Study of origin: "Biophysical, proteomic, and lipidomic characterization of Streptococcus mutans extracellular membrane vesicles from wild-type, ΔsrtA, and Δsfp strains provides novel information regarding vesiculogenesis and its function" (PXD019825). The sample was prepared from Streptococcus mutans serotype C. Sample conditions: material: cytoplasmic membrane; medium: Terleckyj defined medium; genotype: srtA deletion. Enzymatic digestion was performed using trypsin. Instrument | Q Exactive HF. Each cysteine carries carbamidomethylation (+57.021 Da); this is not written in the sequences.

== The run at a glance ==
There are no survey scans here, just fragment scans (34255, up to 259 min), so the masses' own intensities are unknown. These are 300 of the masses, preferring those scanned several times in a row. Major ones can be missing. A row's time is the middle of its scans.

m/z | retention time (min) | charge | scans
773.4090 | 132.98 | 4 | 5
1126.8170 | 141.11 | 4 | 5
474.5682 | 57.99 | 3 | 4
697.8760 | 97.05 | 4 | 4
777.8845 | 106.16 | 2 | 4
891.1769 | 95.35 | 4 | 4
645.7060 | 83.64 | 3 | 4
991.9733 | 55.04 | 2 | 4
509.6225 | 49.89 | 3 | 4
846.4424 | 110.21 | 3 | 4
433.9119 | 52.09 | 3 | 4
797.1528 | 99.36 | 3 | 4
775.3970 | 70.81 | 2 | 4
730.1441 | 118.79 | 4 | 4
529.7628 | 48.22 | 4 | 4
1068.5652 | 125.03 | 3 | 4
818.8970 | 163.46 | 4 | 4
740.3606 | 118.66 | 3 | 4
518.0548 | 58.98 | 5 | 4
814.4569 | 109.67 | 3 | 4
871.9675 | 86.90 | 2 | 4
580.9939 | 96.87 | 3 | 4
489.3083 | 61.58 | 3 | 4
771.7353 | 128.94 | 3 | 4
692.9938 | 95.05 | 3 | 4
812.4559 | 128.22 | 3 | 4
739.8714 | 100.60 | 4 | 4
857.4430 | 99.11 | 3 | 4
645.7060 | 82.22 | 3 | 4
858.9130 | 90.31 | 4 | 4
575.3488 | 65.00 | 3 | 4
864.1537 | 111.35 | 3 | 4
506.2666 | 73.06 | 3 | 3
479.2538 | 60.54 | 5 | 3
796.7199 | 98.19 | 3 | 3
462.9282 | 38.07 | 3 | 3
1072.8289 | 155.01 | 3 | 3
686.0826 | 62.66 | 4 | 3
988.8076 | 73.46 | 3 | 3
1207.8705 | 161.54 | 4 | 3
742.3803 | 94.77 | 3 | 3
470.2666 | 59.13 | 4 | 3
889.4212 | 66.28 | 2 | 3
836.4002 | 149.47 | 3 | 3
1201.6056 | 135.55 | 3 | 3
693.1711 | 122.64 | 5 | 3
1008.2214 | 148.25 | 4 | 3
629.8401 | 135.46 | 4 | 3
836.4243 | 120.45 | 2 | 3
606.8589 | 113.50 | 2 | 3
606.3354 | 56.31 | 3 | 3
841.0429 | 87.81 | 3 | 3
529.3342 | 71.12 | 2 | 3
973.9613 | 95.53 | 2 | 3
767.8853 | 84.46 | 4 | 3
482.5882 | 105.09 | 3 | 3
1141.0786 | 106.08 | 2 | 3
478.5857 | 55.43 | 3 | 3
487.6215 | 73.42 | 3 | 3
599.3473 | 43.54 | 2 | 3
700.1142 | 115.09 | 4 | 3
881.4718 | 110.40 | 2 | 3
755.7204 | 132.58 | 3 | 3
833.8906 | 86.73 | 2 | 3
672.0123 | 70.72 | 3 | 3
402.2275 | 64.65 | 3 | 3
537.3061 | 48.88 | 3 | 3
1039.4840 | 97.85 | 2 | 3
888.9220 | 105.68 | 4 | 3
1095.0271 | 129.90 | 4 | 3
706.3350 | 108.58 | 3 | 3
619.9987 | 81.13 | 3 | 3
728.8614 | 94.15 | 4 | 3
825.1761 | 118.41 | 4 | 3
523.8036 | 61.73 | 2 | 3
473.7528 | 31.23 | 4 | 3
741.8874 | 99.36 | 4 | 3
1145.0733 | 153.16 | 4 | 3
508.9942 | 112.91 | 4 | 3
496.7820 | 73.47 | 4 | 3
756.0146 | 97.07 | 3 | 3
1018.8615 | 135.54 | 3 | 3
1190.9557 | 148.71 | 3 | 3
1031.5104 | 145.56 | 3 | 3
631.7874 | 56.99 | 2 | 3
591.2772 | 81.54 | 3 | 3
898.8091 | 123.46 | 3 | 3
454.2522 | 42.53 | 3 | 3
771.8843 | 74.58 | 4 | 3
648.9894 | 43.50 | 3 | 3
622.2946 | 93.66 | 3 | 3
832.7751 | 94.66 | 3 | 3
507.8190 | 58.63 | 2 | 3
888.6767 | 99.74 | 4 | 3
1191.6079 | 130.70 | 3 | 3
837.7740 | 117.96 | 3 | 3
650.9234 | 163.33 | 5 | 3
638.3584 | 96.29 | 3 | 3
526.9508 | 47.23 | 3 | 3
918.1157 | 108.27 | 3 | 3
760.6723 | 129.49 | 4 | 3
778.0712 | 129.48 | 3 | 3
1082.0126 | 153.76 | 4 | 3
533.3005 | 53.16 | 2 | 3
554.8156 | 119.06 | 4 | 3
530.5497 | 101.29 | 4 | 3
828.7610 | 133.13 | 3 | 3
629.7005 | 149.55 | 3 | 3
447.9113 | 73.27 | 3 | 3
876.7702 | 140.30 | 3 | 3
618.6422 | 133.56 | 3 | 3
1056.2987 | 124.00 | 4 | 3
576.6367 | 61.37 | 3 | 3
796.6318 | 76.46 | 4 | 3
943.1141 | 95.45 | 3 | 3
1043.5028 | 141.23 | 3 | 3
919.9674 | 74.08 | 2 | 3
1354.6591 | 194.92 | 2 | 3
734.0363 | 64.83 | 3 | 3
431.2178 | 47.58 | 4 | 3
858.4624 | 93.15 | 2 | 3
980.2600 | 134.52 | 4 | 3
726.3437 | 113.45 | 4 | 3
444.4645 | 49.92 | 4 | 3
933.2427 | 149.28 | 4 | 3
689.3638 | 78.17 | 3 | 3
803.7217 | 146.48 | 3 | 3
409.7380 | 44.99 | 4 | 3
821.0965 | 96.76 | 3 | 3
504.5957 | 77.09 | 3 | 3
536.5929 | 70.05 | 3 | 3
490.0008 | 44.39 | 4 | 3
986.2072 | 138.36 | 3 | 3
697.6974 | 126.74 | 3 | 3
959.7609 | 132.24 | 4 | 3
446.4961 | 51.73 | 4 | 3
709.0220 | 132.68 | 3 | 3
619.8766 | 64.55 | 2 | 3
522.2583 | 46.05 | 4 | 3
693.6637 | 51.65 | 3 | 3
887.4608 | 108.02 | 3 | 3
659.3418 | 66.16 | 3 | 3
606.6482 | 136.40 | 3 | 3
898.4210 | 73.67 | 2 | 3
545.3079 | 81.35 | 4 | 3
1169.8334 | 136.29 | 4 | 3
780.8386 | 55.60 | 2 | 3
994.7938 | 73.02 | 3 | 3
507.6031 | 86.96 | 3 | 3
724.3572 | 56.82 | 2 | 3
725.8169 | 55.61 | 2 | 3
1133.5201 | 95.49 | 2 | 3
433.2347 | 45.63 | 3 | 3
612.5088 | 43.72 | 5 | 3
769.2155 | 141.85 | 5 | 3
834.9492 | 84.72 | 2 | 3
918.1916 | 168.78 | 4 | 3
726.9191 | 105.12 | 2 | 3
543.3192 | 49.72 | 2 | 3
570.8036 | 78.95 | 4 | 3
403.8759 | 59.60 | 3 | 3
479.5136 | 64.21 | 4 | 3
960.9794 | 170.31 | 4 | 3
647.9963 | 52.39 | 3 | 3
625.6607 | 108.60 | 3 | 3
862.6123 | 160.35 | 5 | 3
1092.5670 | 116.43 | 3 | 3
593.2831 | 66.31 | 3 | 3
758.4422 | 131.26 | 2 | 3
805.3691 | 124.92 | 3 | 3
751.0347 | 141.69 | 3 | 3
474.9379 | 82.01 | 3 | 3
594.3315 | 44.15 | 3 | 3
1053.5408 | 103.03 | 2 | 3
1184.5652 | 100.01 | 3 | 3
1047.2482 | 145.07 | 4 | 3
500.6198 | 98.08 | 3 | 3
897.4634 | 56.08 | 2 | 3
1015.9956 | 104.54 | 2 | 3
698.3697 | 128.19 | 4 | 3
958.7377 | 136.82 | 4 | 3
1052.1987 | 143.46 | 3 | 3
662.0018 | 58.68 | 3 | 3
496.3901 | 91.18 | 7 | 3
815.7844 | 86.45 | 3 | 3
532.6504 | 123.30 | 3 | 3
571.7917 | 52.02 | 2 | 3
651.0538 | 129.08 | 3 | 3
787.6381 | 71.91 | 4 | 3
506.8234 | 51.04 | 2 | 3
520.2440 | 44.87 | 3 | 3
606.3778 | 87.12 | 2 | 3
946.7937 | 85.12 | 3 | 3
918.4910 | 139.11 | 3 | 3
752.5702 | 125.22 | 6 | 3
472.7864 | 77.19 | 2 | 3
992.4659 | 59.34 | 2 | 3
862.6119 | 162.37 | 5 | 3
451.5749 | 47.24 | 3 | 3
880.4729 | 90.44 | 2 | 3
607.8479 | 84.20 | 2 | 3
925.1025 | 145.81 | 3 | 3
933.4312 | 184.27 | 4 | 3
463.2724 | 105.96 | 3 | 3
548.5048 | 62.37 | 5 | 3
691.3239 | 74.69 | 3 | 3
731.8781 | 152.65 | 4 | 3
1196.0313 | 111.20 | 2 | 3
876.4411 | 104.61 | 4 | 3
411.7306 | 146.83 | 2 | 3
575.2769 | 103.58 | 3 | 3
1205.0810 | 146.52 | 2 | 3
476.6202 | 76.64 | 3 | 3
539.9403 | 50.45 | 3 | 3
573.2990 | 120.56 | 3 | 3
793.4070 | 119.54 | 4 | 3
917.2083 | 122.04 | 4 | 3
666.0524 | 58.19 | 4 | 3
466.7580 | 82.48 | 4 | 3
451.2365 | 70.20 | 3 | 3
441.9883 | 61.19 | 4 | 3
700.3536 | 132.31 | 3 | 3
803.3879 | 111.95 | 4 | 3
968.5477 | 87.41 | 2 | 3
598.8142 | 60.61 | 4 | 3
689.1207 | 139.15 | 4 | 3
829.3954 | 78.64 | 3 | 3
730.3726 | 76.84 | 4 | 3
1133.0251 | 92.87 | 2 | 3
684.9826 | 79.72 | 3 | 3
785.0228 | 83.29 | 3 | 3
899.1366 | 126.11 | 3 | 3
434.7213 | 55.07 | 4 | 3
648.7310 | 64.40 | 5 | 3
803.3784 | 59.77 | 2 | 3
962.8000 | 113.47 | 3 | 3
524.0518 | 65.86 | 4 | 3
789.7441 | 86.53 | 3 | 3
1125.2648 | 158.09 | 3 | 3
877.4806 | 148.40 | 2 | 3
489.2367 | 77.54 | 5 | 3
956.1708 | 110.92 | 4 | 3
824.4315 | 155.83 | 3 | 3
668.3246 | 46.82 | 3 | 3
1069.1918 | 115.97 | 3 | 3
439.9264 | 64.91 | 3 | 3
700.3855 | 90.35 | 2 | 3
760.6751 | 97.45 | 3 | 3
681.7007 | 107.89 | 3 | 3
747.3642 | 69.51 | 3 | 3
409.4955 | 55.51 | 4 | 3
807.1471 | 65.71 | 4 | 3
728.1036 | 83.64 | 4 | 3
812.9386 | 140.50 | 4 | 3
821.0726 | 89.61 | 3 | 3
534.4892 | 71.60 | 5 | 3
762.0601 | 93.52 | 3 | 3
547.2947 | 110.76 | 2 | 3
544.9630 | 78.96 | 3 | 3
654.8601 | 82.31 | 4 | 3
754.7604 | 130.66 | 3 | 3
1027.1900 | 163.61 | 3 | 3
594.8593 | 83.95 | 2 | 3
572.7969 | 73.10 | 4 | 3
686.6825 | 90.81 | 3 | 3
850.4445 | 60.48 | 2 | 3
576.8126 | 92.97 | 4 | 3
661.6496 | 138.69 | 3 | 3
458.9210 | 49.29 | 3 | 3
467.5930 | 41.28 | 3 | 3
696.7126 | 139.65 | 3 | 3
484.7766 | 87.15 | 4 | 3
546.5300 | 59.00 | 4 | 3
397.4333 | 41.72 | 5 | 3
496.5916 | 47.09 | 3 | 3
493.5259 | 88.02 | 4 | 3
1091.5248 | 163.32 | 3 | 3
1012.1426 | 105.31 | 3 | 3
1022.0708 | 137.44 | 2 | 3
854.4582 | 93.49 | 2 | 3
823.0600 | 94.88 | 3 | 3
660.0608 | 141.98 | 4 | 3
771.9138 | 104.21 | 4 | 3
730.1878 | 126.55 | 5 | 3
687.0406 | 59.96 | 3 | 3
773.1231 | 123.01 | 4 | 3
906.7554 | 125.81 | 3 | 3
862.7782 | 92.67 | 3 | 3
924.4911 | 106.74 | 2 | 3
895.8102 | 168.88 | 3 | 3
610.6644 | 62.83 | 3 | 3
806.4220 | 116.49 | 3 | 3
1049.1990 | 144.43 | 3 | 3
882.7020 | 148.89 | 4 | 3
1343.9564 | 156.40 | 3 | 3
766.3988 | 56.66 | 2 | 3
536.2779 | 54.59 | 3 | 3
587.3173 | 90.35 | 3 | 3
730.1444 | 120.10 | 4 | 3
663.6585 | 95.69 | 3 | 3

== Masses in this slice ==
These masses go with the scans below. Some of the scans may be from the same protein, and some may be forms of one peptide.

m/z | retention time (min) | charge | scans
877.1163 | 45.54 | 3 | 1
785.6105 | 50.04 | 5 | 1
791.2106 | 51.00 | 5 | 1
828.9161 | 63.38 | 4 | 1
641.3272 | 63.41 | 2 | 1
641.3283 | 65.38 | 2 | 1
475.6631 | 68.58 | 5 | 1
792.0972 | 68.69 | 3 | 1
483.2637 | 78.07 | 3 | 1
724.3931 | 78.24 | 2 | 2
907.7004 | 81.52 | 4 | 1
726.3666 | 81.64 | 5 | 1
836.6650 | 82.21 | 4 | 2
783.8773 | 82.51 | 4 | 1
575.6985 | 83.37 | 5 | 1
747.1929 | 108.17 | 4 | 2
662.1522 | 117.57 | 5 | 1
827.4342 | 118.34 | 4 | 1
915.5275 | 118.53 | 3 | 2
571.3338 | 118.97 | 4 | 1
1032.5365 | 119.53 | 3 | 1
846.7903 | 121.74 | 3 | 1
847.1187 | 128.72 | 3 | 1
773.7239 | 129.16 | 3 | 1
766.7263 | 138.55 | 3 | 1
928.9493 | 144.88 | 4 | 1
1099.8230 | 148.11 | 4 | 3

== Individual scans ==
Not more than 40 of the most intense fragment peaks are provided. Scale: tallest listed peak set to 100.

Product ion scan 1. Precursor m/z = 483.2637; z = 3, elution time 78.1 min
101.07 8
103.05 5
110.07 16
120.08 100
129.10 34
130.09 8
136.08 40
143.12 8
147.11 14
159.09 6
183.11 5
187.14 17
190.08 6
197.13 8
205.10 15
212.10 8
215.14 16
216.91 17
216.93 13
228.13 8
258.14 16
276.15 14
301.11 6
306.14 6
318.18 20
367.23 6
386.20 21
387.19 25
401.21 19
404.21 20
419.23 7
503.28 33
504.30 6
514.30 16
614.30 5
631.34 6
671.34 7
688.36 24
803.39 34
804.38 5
Peptide: FGILTLDGQVQEK - secure
Protein: Glucokinase (glk, Q8DVE8)
Peak annotations: 120.08 = imm(F); 129.10 = y1-H2O; 803.39 = y7; 503.28 = y4; 387.19 = y3-NH3; 688.36 = y6; 386.20 = y3-H2O; 404.21 = y3; 318.18 = b3; 187.14 = LT-CO internal; 258.14 = y2-H2O; 514.30 = b5-H2O; 215.14 = LT internal; 205.10 = b2; 147.11 = y1; 276.15 = y2; 228.13 = QV internal; 101.07 = imm(Q); 197.13 = LT-H2O internal; 130.09 = y1-NH3; 671.34 = y6-NH3; 301.11 = DGQ internal; 631.34 = y5; 614.30 = y5-NH3

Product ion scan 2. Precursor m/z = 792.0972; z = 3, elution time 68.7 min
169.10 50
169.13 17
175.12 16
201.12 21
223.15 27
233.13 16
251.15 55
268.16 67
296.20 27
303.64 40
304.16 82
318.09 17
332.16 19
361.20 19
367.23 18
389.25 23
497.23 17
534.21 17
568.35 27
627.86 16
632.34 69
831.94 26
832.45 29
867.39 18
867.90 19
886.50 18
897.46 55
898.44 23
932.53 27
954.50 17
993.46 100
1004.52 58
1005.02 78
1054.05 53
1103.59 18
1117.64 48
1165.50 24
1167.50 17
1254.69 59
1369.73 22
Peptide: APVVTIMGHVDHGKTTLLDTLR - probable
Protein: Translation initiation factor IF-2 (infB, Q8DVP9)
Peak annotations: 1005.02 = y18++ iso1; 268.16 = b3; 1254.69 = y11; 1004.52 = y18++; 897.46 = y16++; 1054.05 = y19++; 169.10 = b2; 1117.64 = y10; 932.53 = y8; 296.20 = PVV internal; 831.94 = y15++; 389.25 = y3; 1369.73 = y12; 201.12 = VT internal; 367.23 = b4; 1103.59 = y20++; 627.86 = y11++; 175.12 = y1

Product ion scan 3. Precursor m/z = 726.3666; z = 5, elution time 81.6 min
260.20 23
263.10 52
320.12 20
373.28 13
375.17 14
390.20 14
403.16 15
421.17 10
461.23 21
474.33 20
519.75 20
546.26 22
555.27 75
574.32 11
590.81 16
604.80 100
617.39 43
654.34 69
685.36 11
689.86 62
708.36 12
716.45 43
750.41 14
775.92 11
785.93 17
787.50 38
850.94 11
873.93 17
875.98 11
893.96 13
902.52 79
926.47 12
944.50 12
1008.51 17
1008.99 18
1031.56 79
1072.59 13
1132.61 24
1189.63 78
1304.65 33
Peptide: RATADVAHDTAVVAYANDSEAAENLKEQLLANEK - probable
Protein: DegV family protein (IGS65_008460, A0AAX1K1S5)
Peak annotations: 604.80 = b12++; 555.27 = b11++; 654.34 = b13++; 689.86 = b14++; 546.26 = b11-H2O++; 461.23 = y4; 519.75 = b10++; 785.93 = y14++; 390.20 = y3; 750.41 = y13++; 893.96 = y16++; 1072.59 = y9; 944.50 = y8; 574.32 = y5; 685.36 = b7

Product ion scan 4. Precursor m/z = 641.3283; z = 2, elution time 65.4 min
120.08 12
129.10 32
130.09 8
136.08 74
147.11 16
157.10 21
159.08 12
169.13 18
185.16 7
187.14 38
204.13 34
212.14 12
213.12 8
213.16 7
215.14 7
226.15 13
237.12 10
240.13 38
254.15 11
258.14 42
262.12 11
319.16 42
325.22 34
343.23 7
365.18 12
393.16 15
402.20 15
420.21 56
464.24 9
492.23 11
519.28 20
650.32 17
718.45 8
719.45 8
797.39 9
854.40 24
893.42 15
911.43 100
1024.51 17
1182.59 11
Peptide: VGTIGGFMVTN[Deamidated]GK - secure
Protein: Translation initiation factor IF-2 (infB, Q8DVP9)
Peak annotations: 911.43 = y9; 420.21 = y4; 319.16 = y3; 258.14 = b3; 240.13 = b3-H2O; 187.14 = TI-CO internal; 204.13 = y2; 129.10 = a2; 854.40 = y8; 157.10 = b2; 519.28 = y5; 650.32 = y6; 1024.51 = y10; 147.11 = y1; 402.20 = y4-H2O; 893.42 = y9-H2O; 393.16 = GGFM internal; 120.08 = imm(F); 159.08 = GT internal; 262.12 = GGF internal; 1182.59 = y12; 797.39 = y7; 130.09 = y1-NH3; 215.14 = TI internal

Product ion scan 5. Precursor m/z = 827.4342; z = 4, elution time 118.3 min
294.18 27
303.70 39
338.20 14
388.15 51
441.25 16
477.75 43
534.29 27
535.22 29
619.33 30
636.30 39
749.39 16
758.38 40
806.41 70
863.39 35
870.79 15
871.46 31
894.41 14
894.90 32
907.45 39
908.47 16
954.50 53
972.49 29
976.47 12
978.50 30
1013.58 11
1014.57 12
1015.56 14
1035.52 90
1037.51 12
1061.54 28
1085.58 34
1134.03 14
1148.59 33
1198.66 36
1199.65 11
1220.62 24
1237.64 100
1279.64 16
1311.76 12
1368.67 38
Peptide: ARGASVTDITILIVAADDGVMPQTIEAINHSK - probable
Protein: Translation initiation factor IF-2 (infB, Q8DVP9)
Peak annotations: 1237.64 = y11; 954.50 = b10-H2O; 477.75 = b10-H2O++; 758.38 = b8; 1368.67 = y12; 1198.66 = b12; 1085.58 = b11; 871.46 = b9; 619.33 = y11++; 972.49 = b10; 534.29 = b11-H2O++; 1220.62 = y11-NH3; 1311.76 = b13
Looks chimeric with: QIIEFGNPKPLLATEIPEREHVDLIMLGATGLNAFER [z=5] - 636.30 = y5; 749.39 = y6; 806.41 = y7; 978.50 = y9; 1035.52 = y10; 1148.59 = y11; 1279.64 = y12

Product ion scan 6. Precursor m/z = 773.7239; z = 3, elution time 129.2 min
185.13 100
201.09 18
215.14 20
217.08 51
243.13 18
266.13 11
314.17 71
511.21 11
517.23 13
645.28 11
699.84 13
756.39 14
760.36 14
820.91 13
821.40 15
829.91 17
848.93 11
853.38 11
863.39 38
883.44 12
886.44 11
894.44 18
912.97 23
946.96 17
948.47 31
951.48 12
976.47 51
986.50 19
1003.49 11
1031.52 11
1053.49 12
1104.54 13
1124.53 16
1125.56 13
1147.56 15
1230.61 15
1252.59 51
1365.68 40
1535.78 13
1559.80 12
Peptide: unassigned

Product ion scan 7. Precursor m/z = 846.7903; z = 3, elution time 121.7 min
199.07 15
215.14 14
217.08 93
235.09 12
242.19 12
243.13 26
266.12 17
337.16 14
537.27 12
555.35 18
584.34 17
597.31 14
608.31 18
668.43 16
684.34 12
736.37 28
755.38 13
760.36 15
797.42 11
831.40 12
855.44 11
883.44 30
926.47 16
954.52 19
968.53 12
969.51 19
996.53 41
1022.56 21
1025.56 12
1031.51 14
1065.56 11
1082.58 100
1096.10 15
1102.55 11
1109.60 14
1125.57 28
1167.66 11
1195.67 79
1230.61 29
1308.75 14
Peptide: IKIAELGNDAGIIGAASLAHQFLES - secure
Protein: Glucokinase (glk, Q8DVE8)
Peak annotations: 1082.58 = b11; 217.08 = y2-H2O; 1195.67 = b12; 1230.61 = y12; 243.13 = EL internal; 1022.56 = b21++; 954.52 = b9; 555.35 = b5; 266.12 = HQ internal; 668.43 = b6; 926.47 = y8-H2O; 1096.10 = b22++; 760.36 = y6; 215.14 = EL-CO internal; 337.16 = AHQ internal; 1031.51 = y9; 1308.75 = b13; 1025.56 = b10; 235.09 = y2; 242.19 = b2; 831.40 = y7; 1065.56 = b11-NH3; 1102.55 = y10

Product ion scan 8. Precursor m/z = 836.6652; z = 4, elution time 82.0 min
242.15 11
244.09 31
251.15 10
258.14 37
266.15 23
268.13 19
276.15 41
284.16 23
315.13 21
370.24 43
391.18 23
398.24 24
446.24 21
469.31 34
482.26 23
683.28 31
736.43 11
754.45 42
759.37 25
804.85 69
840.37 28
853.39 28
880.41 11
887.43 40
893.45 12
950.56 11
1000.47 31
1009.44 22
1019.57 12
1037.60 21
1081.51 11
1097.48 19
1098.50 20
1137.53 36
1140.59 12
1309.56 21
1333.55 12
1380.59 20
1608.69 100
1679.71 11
Peptide: VKVAAPSTPVSITGLNEAPMAGDHFAVYEDEK - probable
Protein: Translation initiation factor IF-2 (infB, Q8DVP9)
Peak annotations: 1608.69 = y14; 804.85 = y14++; 370.24 = KVAA internal; 754.45 = b8; 276.15 = y2; 258.14 = y2-H2O; 1137.53 = y9; 469.31 = b5; 683.28 = y5; 1000.47 = y8; 244.09 = NE internal; 853.39 = y7; 840.37 = y15++; 266.15 = PVS-H2O internal; 284.16 = PVS internal; 482.26 = PSTPV internal; 391.18 = y3; 1009.44 = y18-H2O++; 1037.60 = b11; 1309.56 = y11; 315.13 = NEA internal; 1380.59 = y12; 1097.48 = y20++; 1019.57 = b11-H2O; 950.56 = b10; 1679.71 = y15; 242.15 = VAA internal; 736.43 = b8-H2O

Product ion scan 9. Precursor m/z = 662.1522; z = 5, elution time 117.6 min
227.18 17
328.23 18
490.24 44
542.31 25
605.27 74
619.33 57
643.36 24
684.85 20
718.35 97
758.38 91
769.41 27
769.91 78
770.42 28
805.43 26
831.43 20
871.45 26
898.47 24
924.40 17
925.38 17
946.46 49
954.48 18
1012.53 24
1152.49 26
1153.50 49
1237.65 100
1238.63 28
The same neutral mass as scan 5, in a different charge state. Recurring here: scan 5's b8, b9, y11 and y11++.
Peptide: ARGASVTDITILIVAADDGVMPQTIEAINHSK - uncertain
Protein: Translation initiation factor IF-2 (infB, Q8DVP9), if the peptide is right
Peak annotations: 1237.65 = y11; 758.38 = b8; 619.33 = y11++; 871.45 = b9; 542.31 = b6; 1012.53 = y9; 643.36 = b7; 684.85 = y12++; 954.48 = b10-H2O; 328.23 = ITI internal
Looks chimeric with: AHWDLGEDLDILDWER [z=3] - 605.27 = y4; 718.35 = y5; 831.43 = y6; 946.46 = y7; 1152.49 = b10

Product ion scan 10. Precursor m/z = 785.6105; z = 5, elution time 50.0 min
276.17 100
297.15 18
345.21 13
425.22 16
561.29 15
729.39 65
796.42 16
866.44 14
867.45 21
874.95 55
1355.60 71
Peptide: KLNQKEQPTVEAAATAAPQAQPQTVEQVTHPAAVDTR - uncertain
Protein: Translation initiation factor IF-2 (infB, Q8DVP9), if the peptide is right
Peak annotations: 276.17 = y2; 729.39 = y7; 874.95 = y16++; 867.45 = b17-H2O++; 297.15 = APQ internal; 425.22 = y8-NH3++; 796.42 = b15-H2O++; 561.29 = y5; 866.44 = y8

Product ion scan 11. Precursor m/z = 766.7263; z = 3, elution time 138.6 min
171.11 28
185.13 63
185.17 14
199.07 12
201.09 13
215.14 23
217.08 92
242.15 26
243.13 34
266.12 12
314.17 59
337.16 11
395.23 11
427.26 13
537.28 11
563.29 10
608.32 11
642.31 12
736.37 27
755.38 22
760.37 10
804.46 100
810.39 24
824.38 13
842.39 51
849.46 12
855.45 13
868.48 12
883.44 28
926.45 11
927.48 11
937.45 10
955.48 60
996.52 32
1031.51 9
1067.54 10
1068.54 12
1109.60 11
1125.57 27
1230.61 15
Against scan 7, this peptide measures about 240.19 Da lighter. Recurring here: scan 7's y6, y9 and y12. Shifted by that mass: scan 7's b11 to 842.39 (b9 here), b12 to 955.48 (b10 here), b13 to 1068.54 (b11 here).
Peptide: IAELGN[Deamidated]DAGIIGAASLAHQFLES - probable
Protein: Glucokinase (glk, Q8DVE8)
Peak annotations: 217.08 = y2-H2O; 185.13 = b2; 955.48 = b10; 314.17 = b3; 842.39 = b9; 243.13 = EL internal; 171.11 = LG internal; 1125.57 = b12; 242.15 = AGI internal; 215.14 = EL-CO internal; 1230.61 = y12; 201.09 = AE internal; 824.38 = b9-H2O; 427.26 = b4; 266.12 = HQ internal; 1068.54 = b11; 337.16 = AHQ internal; 927.48 = a10; 937.45 = b10-H2O; 760.37 = y6; 1031.51 = y9

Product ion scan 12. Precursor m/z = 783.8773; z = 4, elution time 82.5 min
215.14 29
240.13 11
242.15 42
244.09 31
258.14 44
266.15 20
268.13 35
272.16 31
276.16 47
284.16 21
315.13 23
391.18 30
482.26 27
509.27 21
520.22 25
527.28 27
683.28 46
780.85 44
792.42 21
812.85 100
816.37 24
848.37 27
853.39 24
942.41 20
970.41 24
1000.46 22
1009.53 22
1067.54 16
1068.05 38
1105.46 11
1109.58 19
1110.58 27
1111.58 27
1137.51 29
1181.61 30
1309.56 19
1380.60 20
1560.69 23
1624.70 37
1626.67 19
Compared with scan 8, the neutral mass is about 211.15 Da lighter. Recurring here: that scan's y2, y3, y5, y7, y8, y9, y11 and y12.
Peptide: VAAPSTPVSITGLNEAPM[Oxidation]AGDHFAVYEDEK - probable
Protein: Translation initiation factor IF-2 (infB, Q8DVP9)
Peak annotations: 812.85 = y14++; 276.16 = y2; 683.28 = y5; 258.14 = y2-H2O; 780.85 = y14-CH4SO++; 242.15 = b3; 1624.70 = y14; 272.16 = ITG internal; 244.09 = NE internal; 391.18 = y3; 1137.51 = y9; 215.14 = IT internal; 848.37 = y15++; 527.28 = b6; 482.26 = PSTPV internal; 520.22 = y4; 816.37 = y15-CH4SO++; 853.39 = y7; 315.13 = NEA internal; 1560.69 = y14-CH4SO; 1000.46 = y8; 509.27 = b6-H2O; 284.16 = PVS internal; 792.42 = b9-H2O; 1380.60 = y12; 266.15 = PVS-H2O internal; 1309.56 = y11; 240.13 = AAP internal

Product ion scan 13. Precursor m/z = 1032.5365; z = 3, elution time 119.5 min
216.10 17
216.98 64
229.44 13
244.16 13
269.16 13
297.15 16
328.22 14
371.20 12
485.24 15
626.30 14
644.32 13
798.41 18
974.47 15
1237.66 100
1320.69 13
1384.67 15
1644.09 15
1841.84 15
Peptide: GASVTDITILIVAADDGVM[Oxidation]PQTIEAINHSK - probable
Protein: Translation initiation factor IF-2 (infB, Q8DVP9)
Peak annotations: 1237.66 = y11; 798.41 = y7; 216.10 = b3; 297.15 = b4-H2O; 1384.67 = y12; 1841.84 = y17; 485.24 = y4; 328.22 = ITI internal; 626.30 = b7-H2O; 1320.69 = y12-CH4SO; 644.32 = b7; 371.20 = y3

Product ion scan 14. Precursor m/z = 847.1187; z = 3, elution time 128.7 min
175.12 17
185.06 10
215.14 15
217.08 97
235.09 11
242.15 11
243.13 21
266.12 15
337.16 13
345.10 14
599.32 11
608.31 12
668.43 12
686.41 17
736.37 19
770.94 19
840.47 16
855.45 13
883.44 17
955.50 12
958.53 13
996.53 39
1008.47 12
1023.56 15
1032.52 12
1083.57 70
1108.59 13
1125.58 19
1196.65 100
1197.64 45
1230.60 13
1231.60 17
Compared with scan 7, the neutral mass is about 0.99 Da heavier. Recurring here: that scan's b6, y2 and y12. Shifted by that mass: scan 7's b9 to 955.50, b11 to 1083.57, b12 to 1196.65.
Peptide: IKIAELGN[Deamidated]DAGIIGAASLAHQFLES - probable
Protein: Glucokinase (glk, Q8DVE8)
Peak annotations: 1196.65 = b12; 217.08 = y2-H2O; 1083.57 = b11; 243.13 = EL internal; 1231.60 = y12 iso1; 840.47 = b8; 266.12 = HQ internal; 215.14 = EL-CO internal; 337.16 = AHQ internal; 1230.60 = y12; 668.43 = b6; 955.50 = b9; 242.15 = AGI internal; 235.09 = y2

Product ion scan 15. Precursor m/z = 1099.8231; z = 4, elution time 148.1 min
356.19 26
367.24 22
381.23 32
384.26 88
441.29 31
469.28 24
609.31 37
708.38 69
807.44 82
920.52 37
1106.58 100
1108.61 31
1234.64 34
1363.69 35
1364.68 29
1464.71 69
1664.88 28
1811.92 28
Peptide: unknown

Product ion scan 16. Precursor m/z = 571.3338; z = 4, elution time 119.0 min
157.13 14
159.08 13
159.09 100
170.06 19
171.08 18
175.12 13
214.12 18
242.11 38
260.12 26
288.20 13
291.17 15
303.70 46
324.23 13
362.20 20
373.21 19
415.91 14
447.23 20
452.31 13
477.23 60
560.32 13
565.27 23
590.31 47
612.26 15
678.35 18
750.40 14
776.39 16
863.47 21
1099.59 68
Peptide: TSAIVGSLVNIKPLLWLDASGK - probable
Protein: DegV family protein (IGS65_008460, A0AAX1K1S5)
Peak annotations: 159.09 = imm(W); 477.23 = y5; 590.31 = y6; 242.11 = b3-H2O; 260.12 = b3; 362.20 = y4; 373.21 = b4; 171.08 = b2-H2O; 214.12 = VN internal; 776.39 = y7; 291.17 = y3; 324.23 = PLL internal

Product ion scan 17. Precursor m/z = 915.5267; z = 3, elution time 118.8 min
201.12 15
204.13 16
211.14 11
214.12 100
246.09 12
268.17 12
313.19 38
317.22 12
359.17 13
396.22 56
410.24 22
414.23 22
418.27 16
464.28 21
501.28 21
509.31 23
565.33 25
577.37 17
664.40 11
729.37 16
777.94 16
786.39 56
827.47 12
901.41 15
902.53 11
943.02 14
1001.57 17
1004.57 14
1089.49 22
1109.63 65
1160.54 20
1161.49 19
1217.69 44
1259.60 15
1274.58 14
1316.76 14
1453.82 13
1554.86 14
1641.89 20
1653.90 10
Peptide: NVVTLPLGPVISTHVGPNTLAVFTIGK - secure
Protein: DegV family protein (IGS65_008460, A0AAX1K1S5)
Peak annotations: 214.12 = b2; 1109.63 = y22++; 396.22 = b4-H2O; 1217.69 = y12; 313.19 = b3; 565.33 = y5; 509.31 = b5-H2O; 414.23 = b4; 464.28 = PLGPV internal; 1641.89 = y16; 577.37 = PLGPVI internal; 204.13 = y2; 777.94 = y15++; 418.27 = y4; 201.12 = y4-NH3++; 1554.86 = y15; 1004.57 = y20++; 1316.76 = y13; 1453.82 = y14; 268.17 = PLG internal; 317.22 = y3; 664.40 = y6; 211.14 = LP internal
Looks chimeric with: NMITGAAQMDGAILVVASTDGPMPQTR [z=3] - 246.09 = b2; 359.17 = b3; 501.28 = y4; 729.37 = y6; 786.39 = y7; 1089.49 = y10; 1161.49 = b12; 1259.60 = y12; 1274.58 = b13

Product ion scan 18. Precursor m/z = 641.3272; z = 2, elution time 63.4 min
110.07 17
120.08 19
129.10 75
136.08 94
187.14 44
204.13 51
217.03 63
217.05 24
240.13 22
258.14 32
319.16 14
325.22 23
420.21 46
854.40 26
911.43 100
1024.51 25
Same precursor as scan 4, but 2 min earlier. Shared peaks include that scan's b3, y2, y3, y4, y8, y9 and y10.
Peptide: VGTIGGFMVTN[Deamidated]GK - secure
Protein: Translation initiation factor IF-2 (infB, Q8DVP9)
Peak annotations: 911.43 = y9; 129.10 = a2; 204.13 = y2; 420.21 = y4; 258.14 = b3; 854.40 = y8; 1024.51 = y10; 240.13 = b3-H2O; 120.08 = imm(F); 319.16 = y3

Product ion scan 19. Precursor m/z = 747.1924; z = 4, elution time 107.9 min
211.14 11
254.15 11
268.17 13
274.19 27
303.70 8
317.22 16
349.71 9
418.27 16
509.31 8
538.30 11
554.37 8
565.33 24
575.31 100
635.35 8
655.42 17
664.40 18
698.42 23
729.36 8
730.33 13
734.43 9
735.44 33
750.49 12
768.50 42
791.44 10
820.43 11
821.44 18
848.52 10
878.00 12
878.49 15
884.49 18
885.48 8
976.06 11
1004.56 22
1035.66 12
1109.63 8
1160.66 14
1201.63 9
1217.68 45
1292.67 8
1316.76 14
Compared with scan 17, the neutral mass is about 241.18 Da heavier. Shared peaks include scan 17's y3, y4, y5, y6, y12, y13, y20++ and y22++. Moved by the same mass: that scan's b3 to 554.37 (b5 here), b4 to 655.42 (b6 here).
Peptide: IKNVVTLPLGPVISTHVGPNTLAVFTIGK - secure
Protein: DegV family protein (IGS65_008460, A0AAX1K1S5)
Peak annotations: 1217.68 = y12; 768.50 = b7; 735.44 = y7; 565.33 = y5; 1004.56 = y20++; 664.40 = y6; 821.44 = y16++; 655.42 = b6; 418.27 = y4; 317.22 = y3; 878.49 = y17++ iso1; 1316.76 = y13; 1160.66 = y11; 268.17 = PLG internal; 878.00 = y17++; 750.49 = b7-H2O; 1035.66 = b10; 976.06 = y19++; 211.14 = LP internal; 254.15 = GPV internal; 848.52 = y8; 554.37 = b5; 635.35 = PVISTH internal; 1109.63 = y22++

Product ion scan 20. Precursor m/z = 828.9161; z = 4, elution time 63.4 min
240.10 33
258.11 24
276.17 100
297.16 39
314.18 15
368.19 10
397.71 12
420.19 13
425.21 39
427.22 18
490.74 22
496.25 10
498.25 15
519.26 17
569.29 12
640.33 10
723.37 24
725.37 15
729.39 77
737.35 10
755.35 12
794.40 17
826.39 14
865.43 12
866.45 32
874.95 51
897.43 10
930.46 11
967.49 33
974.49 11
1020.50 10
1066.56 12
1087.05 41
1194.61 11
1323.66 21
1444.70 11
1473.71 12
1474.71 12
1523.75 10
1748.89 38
Peptide: EQPTVEAAATAAPQAQPQTVEQVTHPAAVDTR - probable
Protein: Translation initiation factor IF-2 (infB, Q8DVP9)
Peak annotations: 276.17 = y2; 729.39 = y7; 874.95 = y16++; 1087.05 = y20++; 425.21 = y8-NH3++; 297.16 = APQ internal; 1748.89 = y16; 967.49 = y9; 240.10 = b2-H2O; 866.45 = y8; 258.11 = b2; 1323.66 = y12; 427.22 = PTVE internal; 498.25 = PTVEA internal; 826.39 = b8; 755.35 = b7; 569.29 = PTVEAA internal; 1066.56 = y10; 930.46 = y17-NH3++; 1194.61 = y11; 974.49 = y18++; 737.35 = b7-H2O; 1523.75 = y14; 368.19 = AAPQ internal; 897.43 = b9

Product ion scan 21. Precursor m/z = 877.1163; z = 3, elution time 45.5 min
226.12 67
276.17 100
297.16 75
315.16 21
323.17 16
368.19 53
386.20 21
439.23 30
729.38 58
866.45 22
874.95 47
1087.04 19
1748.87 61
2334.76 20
Against scan 20, this peptide measures about 683.31 Da lighter. Shared peaks include scan 20's y2, y7, y8, y16, y16++ and y20++.
Peptide: AAATAAPQAQPQTVEQVTHPAAVDTR - probable
Protein: Translation initiation factor IF-2 (infB, Q8DVP9)
Peak annotations: 276.17 = y2; 297.16 = b4-H2O; 226.12 = PQ internal; 1748.87 = y16; 729.38 = y7; 368.19 = b5-H2O; 874.95 = y16++; 439.23 = b6-H2O; 866.45 = y8; 315.16 = b4; 386.20 = b5; 1087.04 = y20++

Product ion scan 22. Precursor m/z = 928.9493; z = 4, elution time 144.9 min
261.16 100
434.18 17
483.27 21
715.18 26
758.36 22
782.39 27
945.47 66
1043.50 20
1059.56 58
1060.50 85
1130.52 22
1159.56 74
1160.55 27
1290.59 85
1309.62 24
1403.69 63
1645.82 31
Peptide: LFMMGVMATQNQSLDADTIELLMVDYGIEAHQK - probable
Protein: Translation initiation factor IF-2 (infB, Q8DVP9)
Peak annotations: 261.16 = b2; 1290.59 = y11; 1060.50 = y9; 1159.56 = y10; 945.47 = y8; 1403.69 = y12; 1645.82 = y14; 483.27 = y4

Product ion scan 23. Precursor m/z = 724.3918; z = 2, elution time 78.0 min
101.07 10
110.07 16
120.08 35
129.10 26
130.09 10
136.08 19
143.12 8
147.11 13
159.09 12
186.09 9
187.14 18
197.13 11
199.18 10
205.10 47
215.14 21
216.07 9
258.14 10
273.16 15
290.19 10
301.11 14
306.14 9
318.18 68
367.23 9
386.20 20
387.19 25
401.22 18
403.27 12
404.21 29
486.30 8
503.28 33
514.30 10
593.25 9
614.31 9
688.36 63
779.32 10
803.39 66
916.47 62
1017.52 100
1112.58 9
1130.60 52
The same neutral mass as scan 1, in a different charge state and at about the same time. The peaks in common include that scan's b2, b3, y1, y3, y4, y6 and y7.
Peptide: FGILTLDGQVQEK - secure
Protein: Glucokinase (glk, Q8DVE8)
Peak annotations: 1017.52 = y9; 318.18 = b3; 803.39 = y7; 688.36 = y6; 916.47 = y8; 1130.60 = y10; 205.10 = b2; 120.08 = imm(F); 503.28 = y4; 404.21 = y3; 129.10 = y1-H2O; 387.19 = y3-NH3; 215.14 = LT internal; 187.14 = LT-CO internal; 301.11 = DGQ internal; 147.11 = y1; 197.13 = LT-H2O internal; 258.14 = y2-H2O; 514.30 = b5-H2O; 130.09 = y1-NH3; 101.07 = imm(Q); 290.19 = a3; 186.09 = GQ internal; 614.31 = y5-NH3

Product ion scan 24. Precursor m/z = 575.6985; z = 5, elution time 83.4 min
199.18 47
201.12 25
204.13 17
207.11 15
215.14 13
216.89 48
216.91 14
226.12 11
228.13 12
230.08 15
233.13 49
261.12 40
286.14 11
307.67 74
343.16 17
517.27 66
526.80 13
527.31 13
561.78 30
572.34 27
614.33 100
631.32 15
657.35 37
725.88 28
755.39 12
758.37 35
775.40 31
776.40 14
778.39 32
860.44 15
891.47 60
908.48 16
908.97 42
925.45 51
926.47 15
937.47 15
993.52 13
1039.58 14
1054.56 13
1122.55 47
Peptide: HRLELYNLTKEDFVGIGMGSPGAVDR - probable
Protein: Glucokinase (glk, Q8DVE8)
Peak annotations: 614.33 = y6; 307.67 = y6++; 517.27 = y5; 1122.55 = b20-NH3++; 758.37 = y8; 343.16 = GAVD internal; 908.48 = b15++; 926.47 = b7; 1039.58 = b8; 993.52 = b17++; 228.13 = GIG internal; 226.12 = PGA internal; 286.14 = AVD internal

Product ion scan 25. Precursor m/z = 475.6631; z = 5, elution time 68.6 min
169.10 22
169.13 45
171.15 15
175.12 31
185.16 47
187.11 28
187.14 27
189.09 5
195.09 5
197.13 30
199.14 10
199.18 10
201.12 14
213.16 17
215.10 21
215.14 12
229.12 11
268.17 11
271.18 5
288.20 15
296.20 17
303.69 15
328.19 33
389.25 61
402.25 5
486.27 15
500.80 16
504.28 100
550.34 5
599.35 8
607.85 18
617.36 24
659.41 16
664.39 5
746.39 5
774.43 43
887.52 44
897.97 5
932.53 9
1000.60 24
The same neutral mass as scan 2, at another charge and at about the same time. The peaks in common include scan 2's b2, b3, y1, y3 and y8.
Peptide: APVVTIMGHVDHGKTTLLDTLR - probable
Protein: Translation initiation factor IF-2 (infB, Q8DVP9)
Peak annotations: 504.28 = y4; 389.25 = y3; 175.12 = y1; 617.36 = y5; 169.10 = b2; 296.20 = PVV internal; 288.20 = y2; 486.27 = y4-H2O; 268.17 = b3; 932.53 = y8; 599.35 = y5-H2O; 271.18 = y2-NH3

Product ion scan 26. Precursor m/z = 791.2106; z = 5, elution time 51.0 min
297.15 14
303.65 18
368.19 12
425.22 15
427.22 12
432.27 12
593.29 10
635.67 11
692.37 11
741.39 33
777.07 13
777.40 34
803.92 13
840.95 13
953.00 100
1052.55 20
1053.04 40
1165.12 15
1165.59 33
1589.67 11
Peptide: LNQKEQPTVEAAATAAPQAQPQTVEQVTHPAAVDTRR - uncertain
Protein: Translation initiation factor IF-2 (infB, Q8DVP9), if the peptide is right
Peak annotations: 953.00 = y17++; 777.40 = y21+++ iso1; 741.39 = b6; 1052.55 = y19++; 425.22 = PQAQ internal; 297.15 = APQ internal; 777.07 = y21+++; 432.27 = y3; 368.19 = AAPQ internal; 427.22 = PTVE internal; 635.67 = y17+++

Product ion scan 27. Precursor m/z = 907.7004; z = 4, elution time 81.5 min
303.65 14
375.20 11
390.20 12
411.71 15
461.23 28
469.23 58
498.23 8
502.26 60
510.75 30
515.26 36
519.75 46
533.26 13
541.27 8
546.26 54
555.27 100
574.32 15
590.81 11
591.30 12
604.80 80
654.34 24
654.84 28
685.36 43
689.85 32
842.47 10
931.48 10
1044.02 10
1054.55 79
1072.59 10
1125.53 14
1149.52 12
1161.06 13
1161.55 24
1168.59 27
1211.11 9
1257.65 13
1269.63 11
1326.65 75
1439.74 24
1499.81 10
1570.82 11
The same neutral mass as scan 3, at another charge and at about the same time. Recurring here: that scan's b11++, b12++, b13++, b14++, y3, y4, y5 and y9.
Peptide: RATADVAHDTAVVAYANDSEAAENLKEQLLANEK - probable
Protein: DegV family protein (IGS65_008460, A0AAX1K1S5)
Peak annotations: 555.27 = b11++; 604.80 = b12++; 469.23 = b9++; 546.26 = b11-H2O++; 519.75 = b10++; 685.36 = b7; 515.26 = b5; 689.85 = b14++; 510.75 = b10-H2O++; 654.84 = b13++ iso1; 461.23 = y4; 654.34 = b13++; 574.32 = y5; 411.71 = b8++; 1125.53 = y20++; 1161.06 = y21++; 390.20 = y3; 1570.82 = y14; 1044.02 = y19++; 1499.81 = y13; 1072.59 = y9; 498.23 = b5-NH3
Looks chimeric with: GAVFIGTNPDLNIPTER [z=2] - 375.20 = b4; 502.26 = y4; 842.47 = y7; 1054.55 = y9; 1168.59 = y10; 1326.65 = y12

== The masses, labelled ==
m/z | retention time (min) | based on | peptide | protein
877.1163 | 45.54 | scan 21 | AAATAAPQAQPQTVEQVTHPAAVDTR | infB
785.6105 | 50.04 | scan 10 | KLNQKEQPTVEAAATAAPQAQPQTVEQVTHPAAVDTR (uncertain) | infB, if the peptide is right
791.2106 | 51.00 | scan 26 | LNQKEQPTVEAAATAAPQAQPQTVEQVTHPAAVDTRR (uncertain) | infB, if the peptide is right
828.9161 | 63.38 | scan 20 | EQPTVEAAATAAPQAQPQTVEQVTHPAAVDTR | infB
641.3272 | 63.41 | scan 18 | VGTIGGFMVTN[Deamidated]GK | infB
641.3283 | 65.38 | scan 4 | VGTIGGFMVTN[Deamidated]GK | infB
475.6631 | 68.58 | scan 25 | APVVTIMGHVDHGKTTLLDTLR | infB
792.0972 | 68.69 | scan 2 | APVVTIMGHVDHGKTTLLDTLR | infB
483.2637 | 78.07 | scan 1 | FGILTLDGQVQEK | glk
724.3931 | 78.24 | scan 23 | FGILTLDGQVQEK | glk
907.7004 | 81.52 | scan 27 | RATADVAHDTAVVAYANDSEAAENLKEQLLANEK | DegV family protein (A0AAX1K1S5)
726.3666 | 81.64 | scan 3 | RATADVAHDTAVVAYANDSEAAENLKEQLLANEK | DegV family protein (A0AAX1K1S5)
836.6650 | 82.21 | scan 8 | VKVAAPSTPVSITGLNEAPMAGDHFAVYEDEK | infB
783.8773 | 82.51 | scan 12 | VAAPSTPVSITGLNEAPM[Oxidation]AGDHFAVYEDEK | infB
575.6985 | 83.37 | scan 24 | HRLELYNLTKEDFVGIGMGSPGAVDR | glk
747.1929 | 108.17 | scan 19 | IKNVVTLPLGPVISTHVGPNTLAVFTIGK | DegV family protein (A0AAX1K1S5)
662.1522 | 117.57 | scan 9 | ARGASVTDITILIVAADDGVMPQTIEAINHSK (uncertain) | infB, if the peptide is right
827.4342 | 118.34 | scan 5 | ARGASVTDITILIVAADDGVMPQTIEAINHSK | infB
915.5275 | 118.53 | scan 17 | NVVTLPLGPVISTHVGPNTLAVFTIGK | DegV family protein (A0AAX1K1S5)
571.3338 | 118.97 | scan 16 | TSAIVGSLVNIKPLLWLDASGK | DegV family protein (A0AAX1K1S5)
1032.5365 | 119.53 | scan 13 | GASVTDITILIVAADDGVM[Oxidation]PQTIEAINHSK | infB
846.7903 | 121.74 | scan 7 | IKIAELGNDAGIIGAASLAHQFLES | glk
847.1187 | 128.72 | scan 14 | IKIAELGN[Deamidated]DAGIIGAASLAHQFLES | glk
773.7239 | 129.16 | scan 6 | not assigned | -
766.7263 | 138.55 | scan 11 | IAELGN[Deamidated]DAGIIGAASLAHQFLES | glk
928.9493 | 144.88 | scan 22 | LFMMGVMATQNQSLDADTIELLMVDYGIEAHQK | infB
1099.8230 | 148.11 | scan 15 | not assigned | -

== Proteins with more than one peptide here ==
- Scans 1, 7, 11, 14, 23 and 24: 4 peptides of Glucokinase (glk, Q8DVE8). These scans cover residues 17-29, 53-78 and 299-323 of its 323 residues.
- Scans 2, 4, 5, 8, 12, 13, 18, 20, 21, 22 and 25: 9 peptides of Translation initiation factor IF-2 (infB, Q8DVP9). These scans cover residues 228-259, 361-393, 420-441, 485-516, 646-677 and 838-850 of its 916 residues. Scans 9, 10 and 26 may belong here too.
- Scans 3, 16, 17, 19 and 27: 4 peptides of DegV family protein (IGS65_008460, A0AAX1K1S5). These scans cover residues 180-201 and 221-283 of its 286 residues.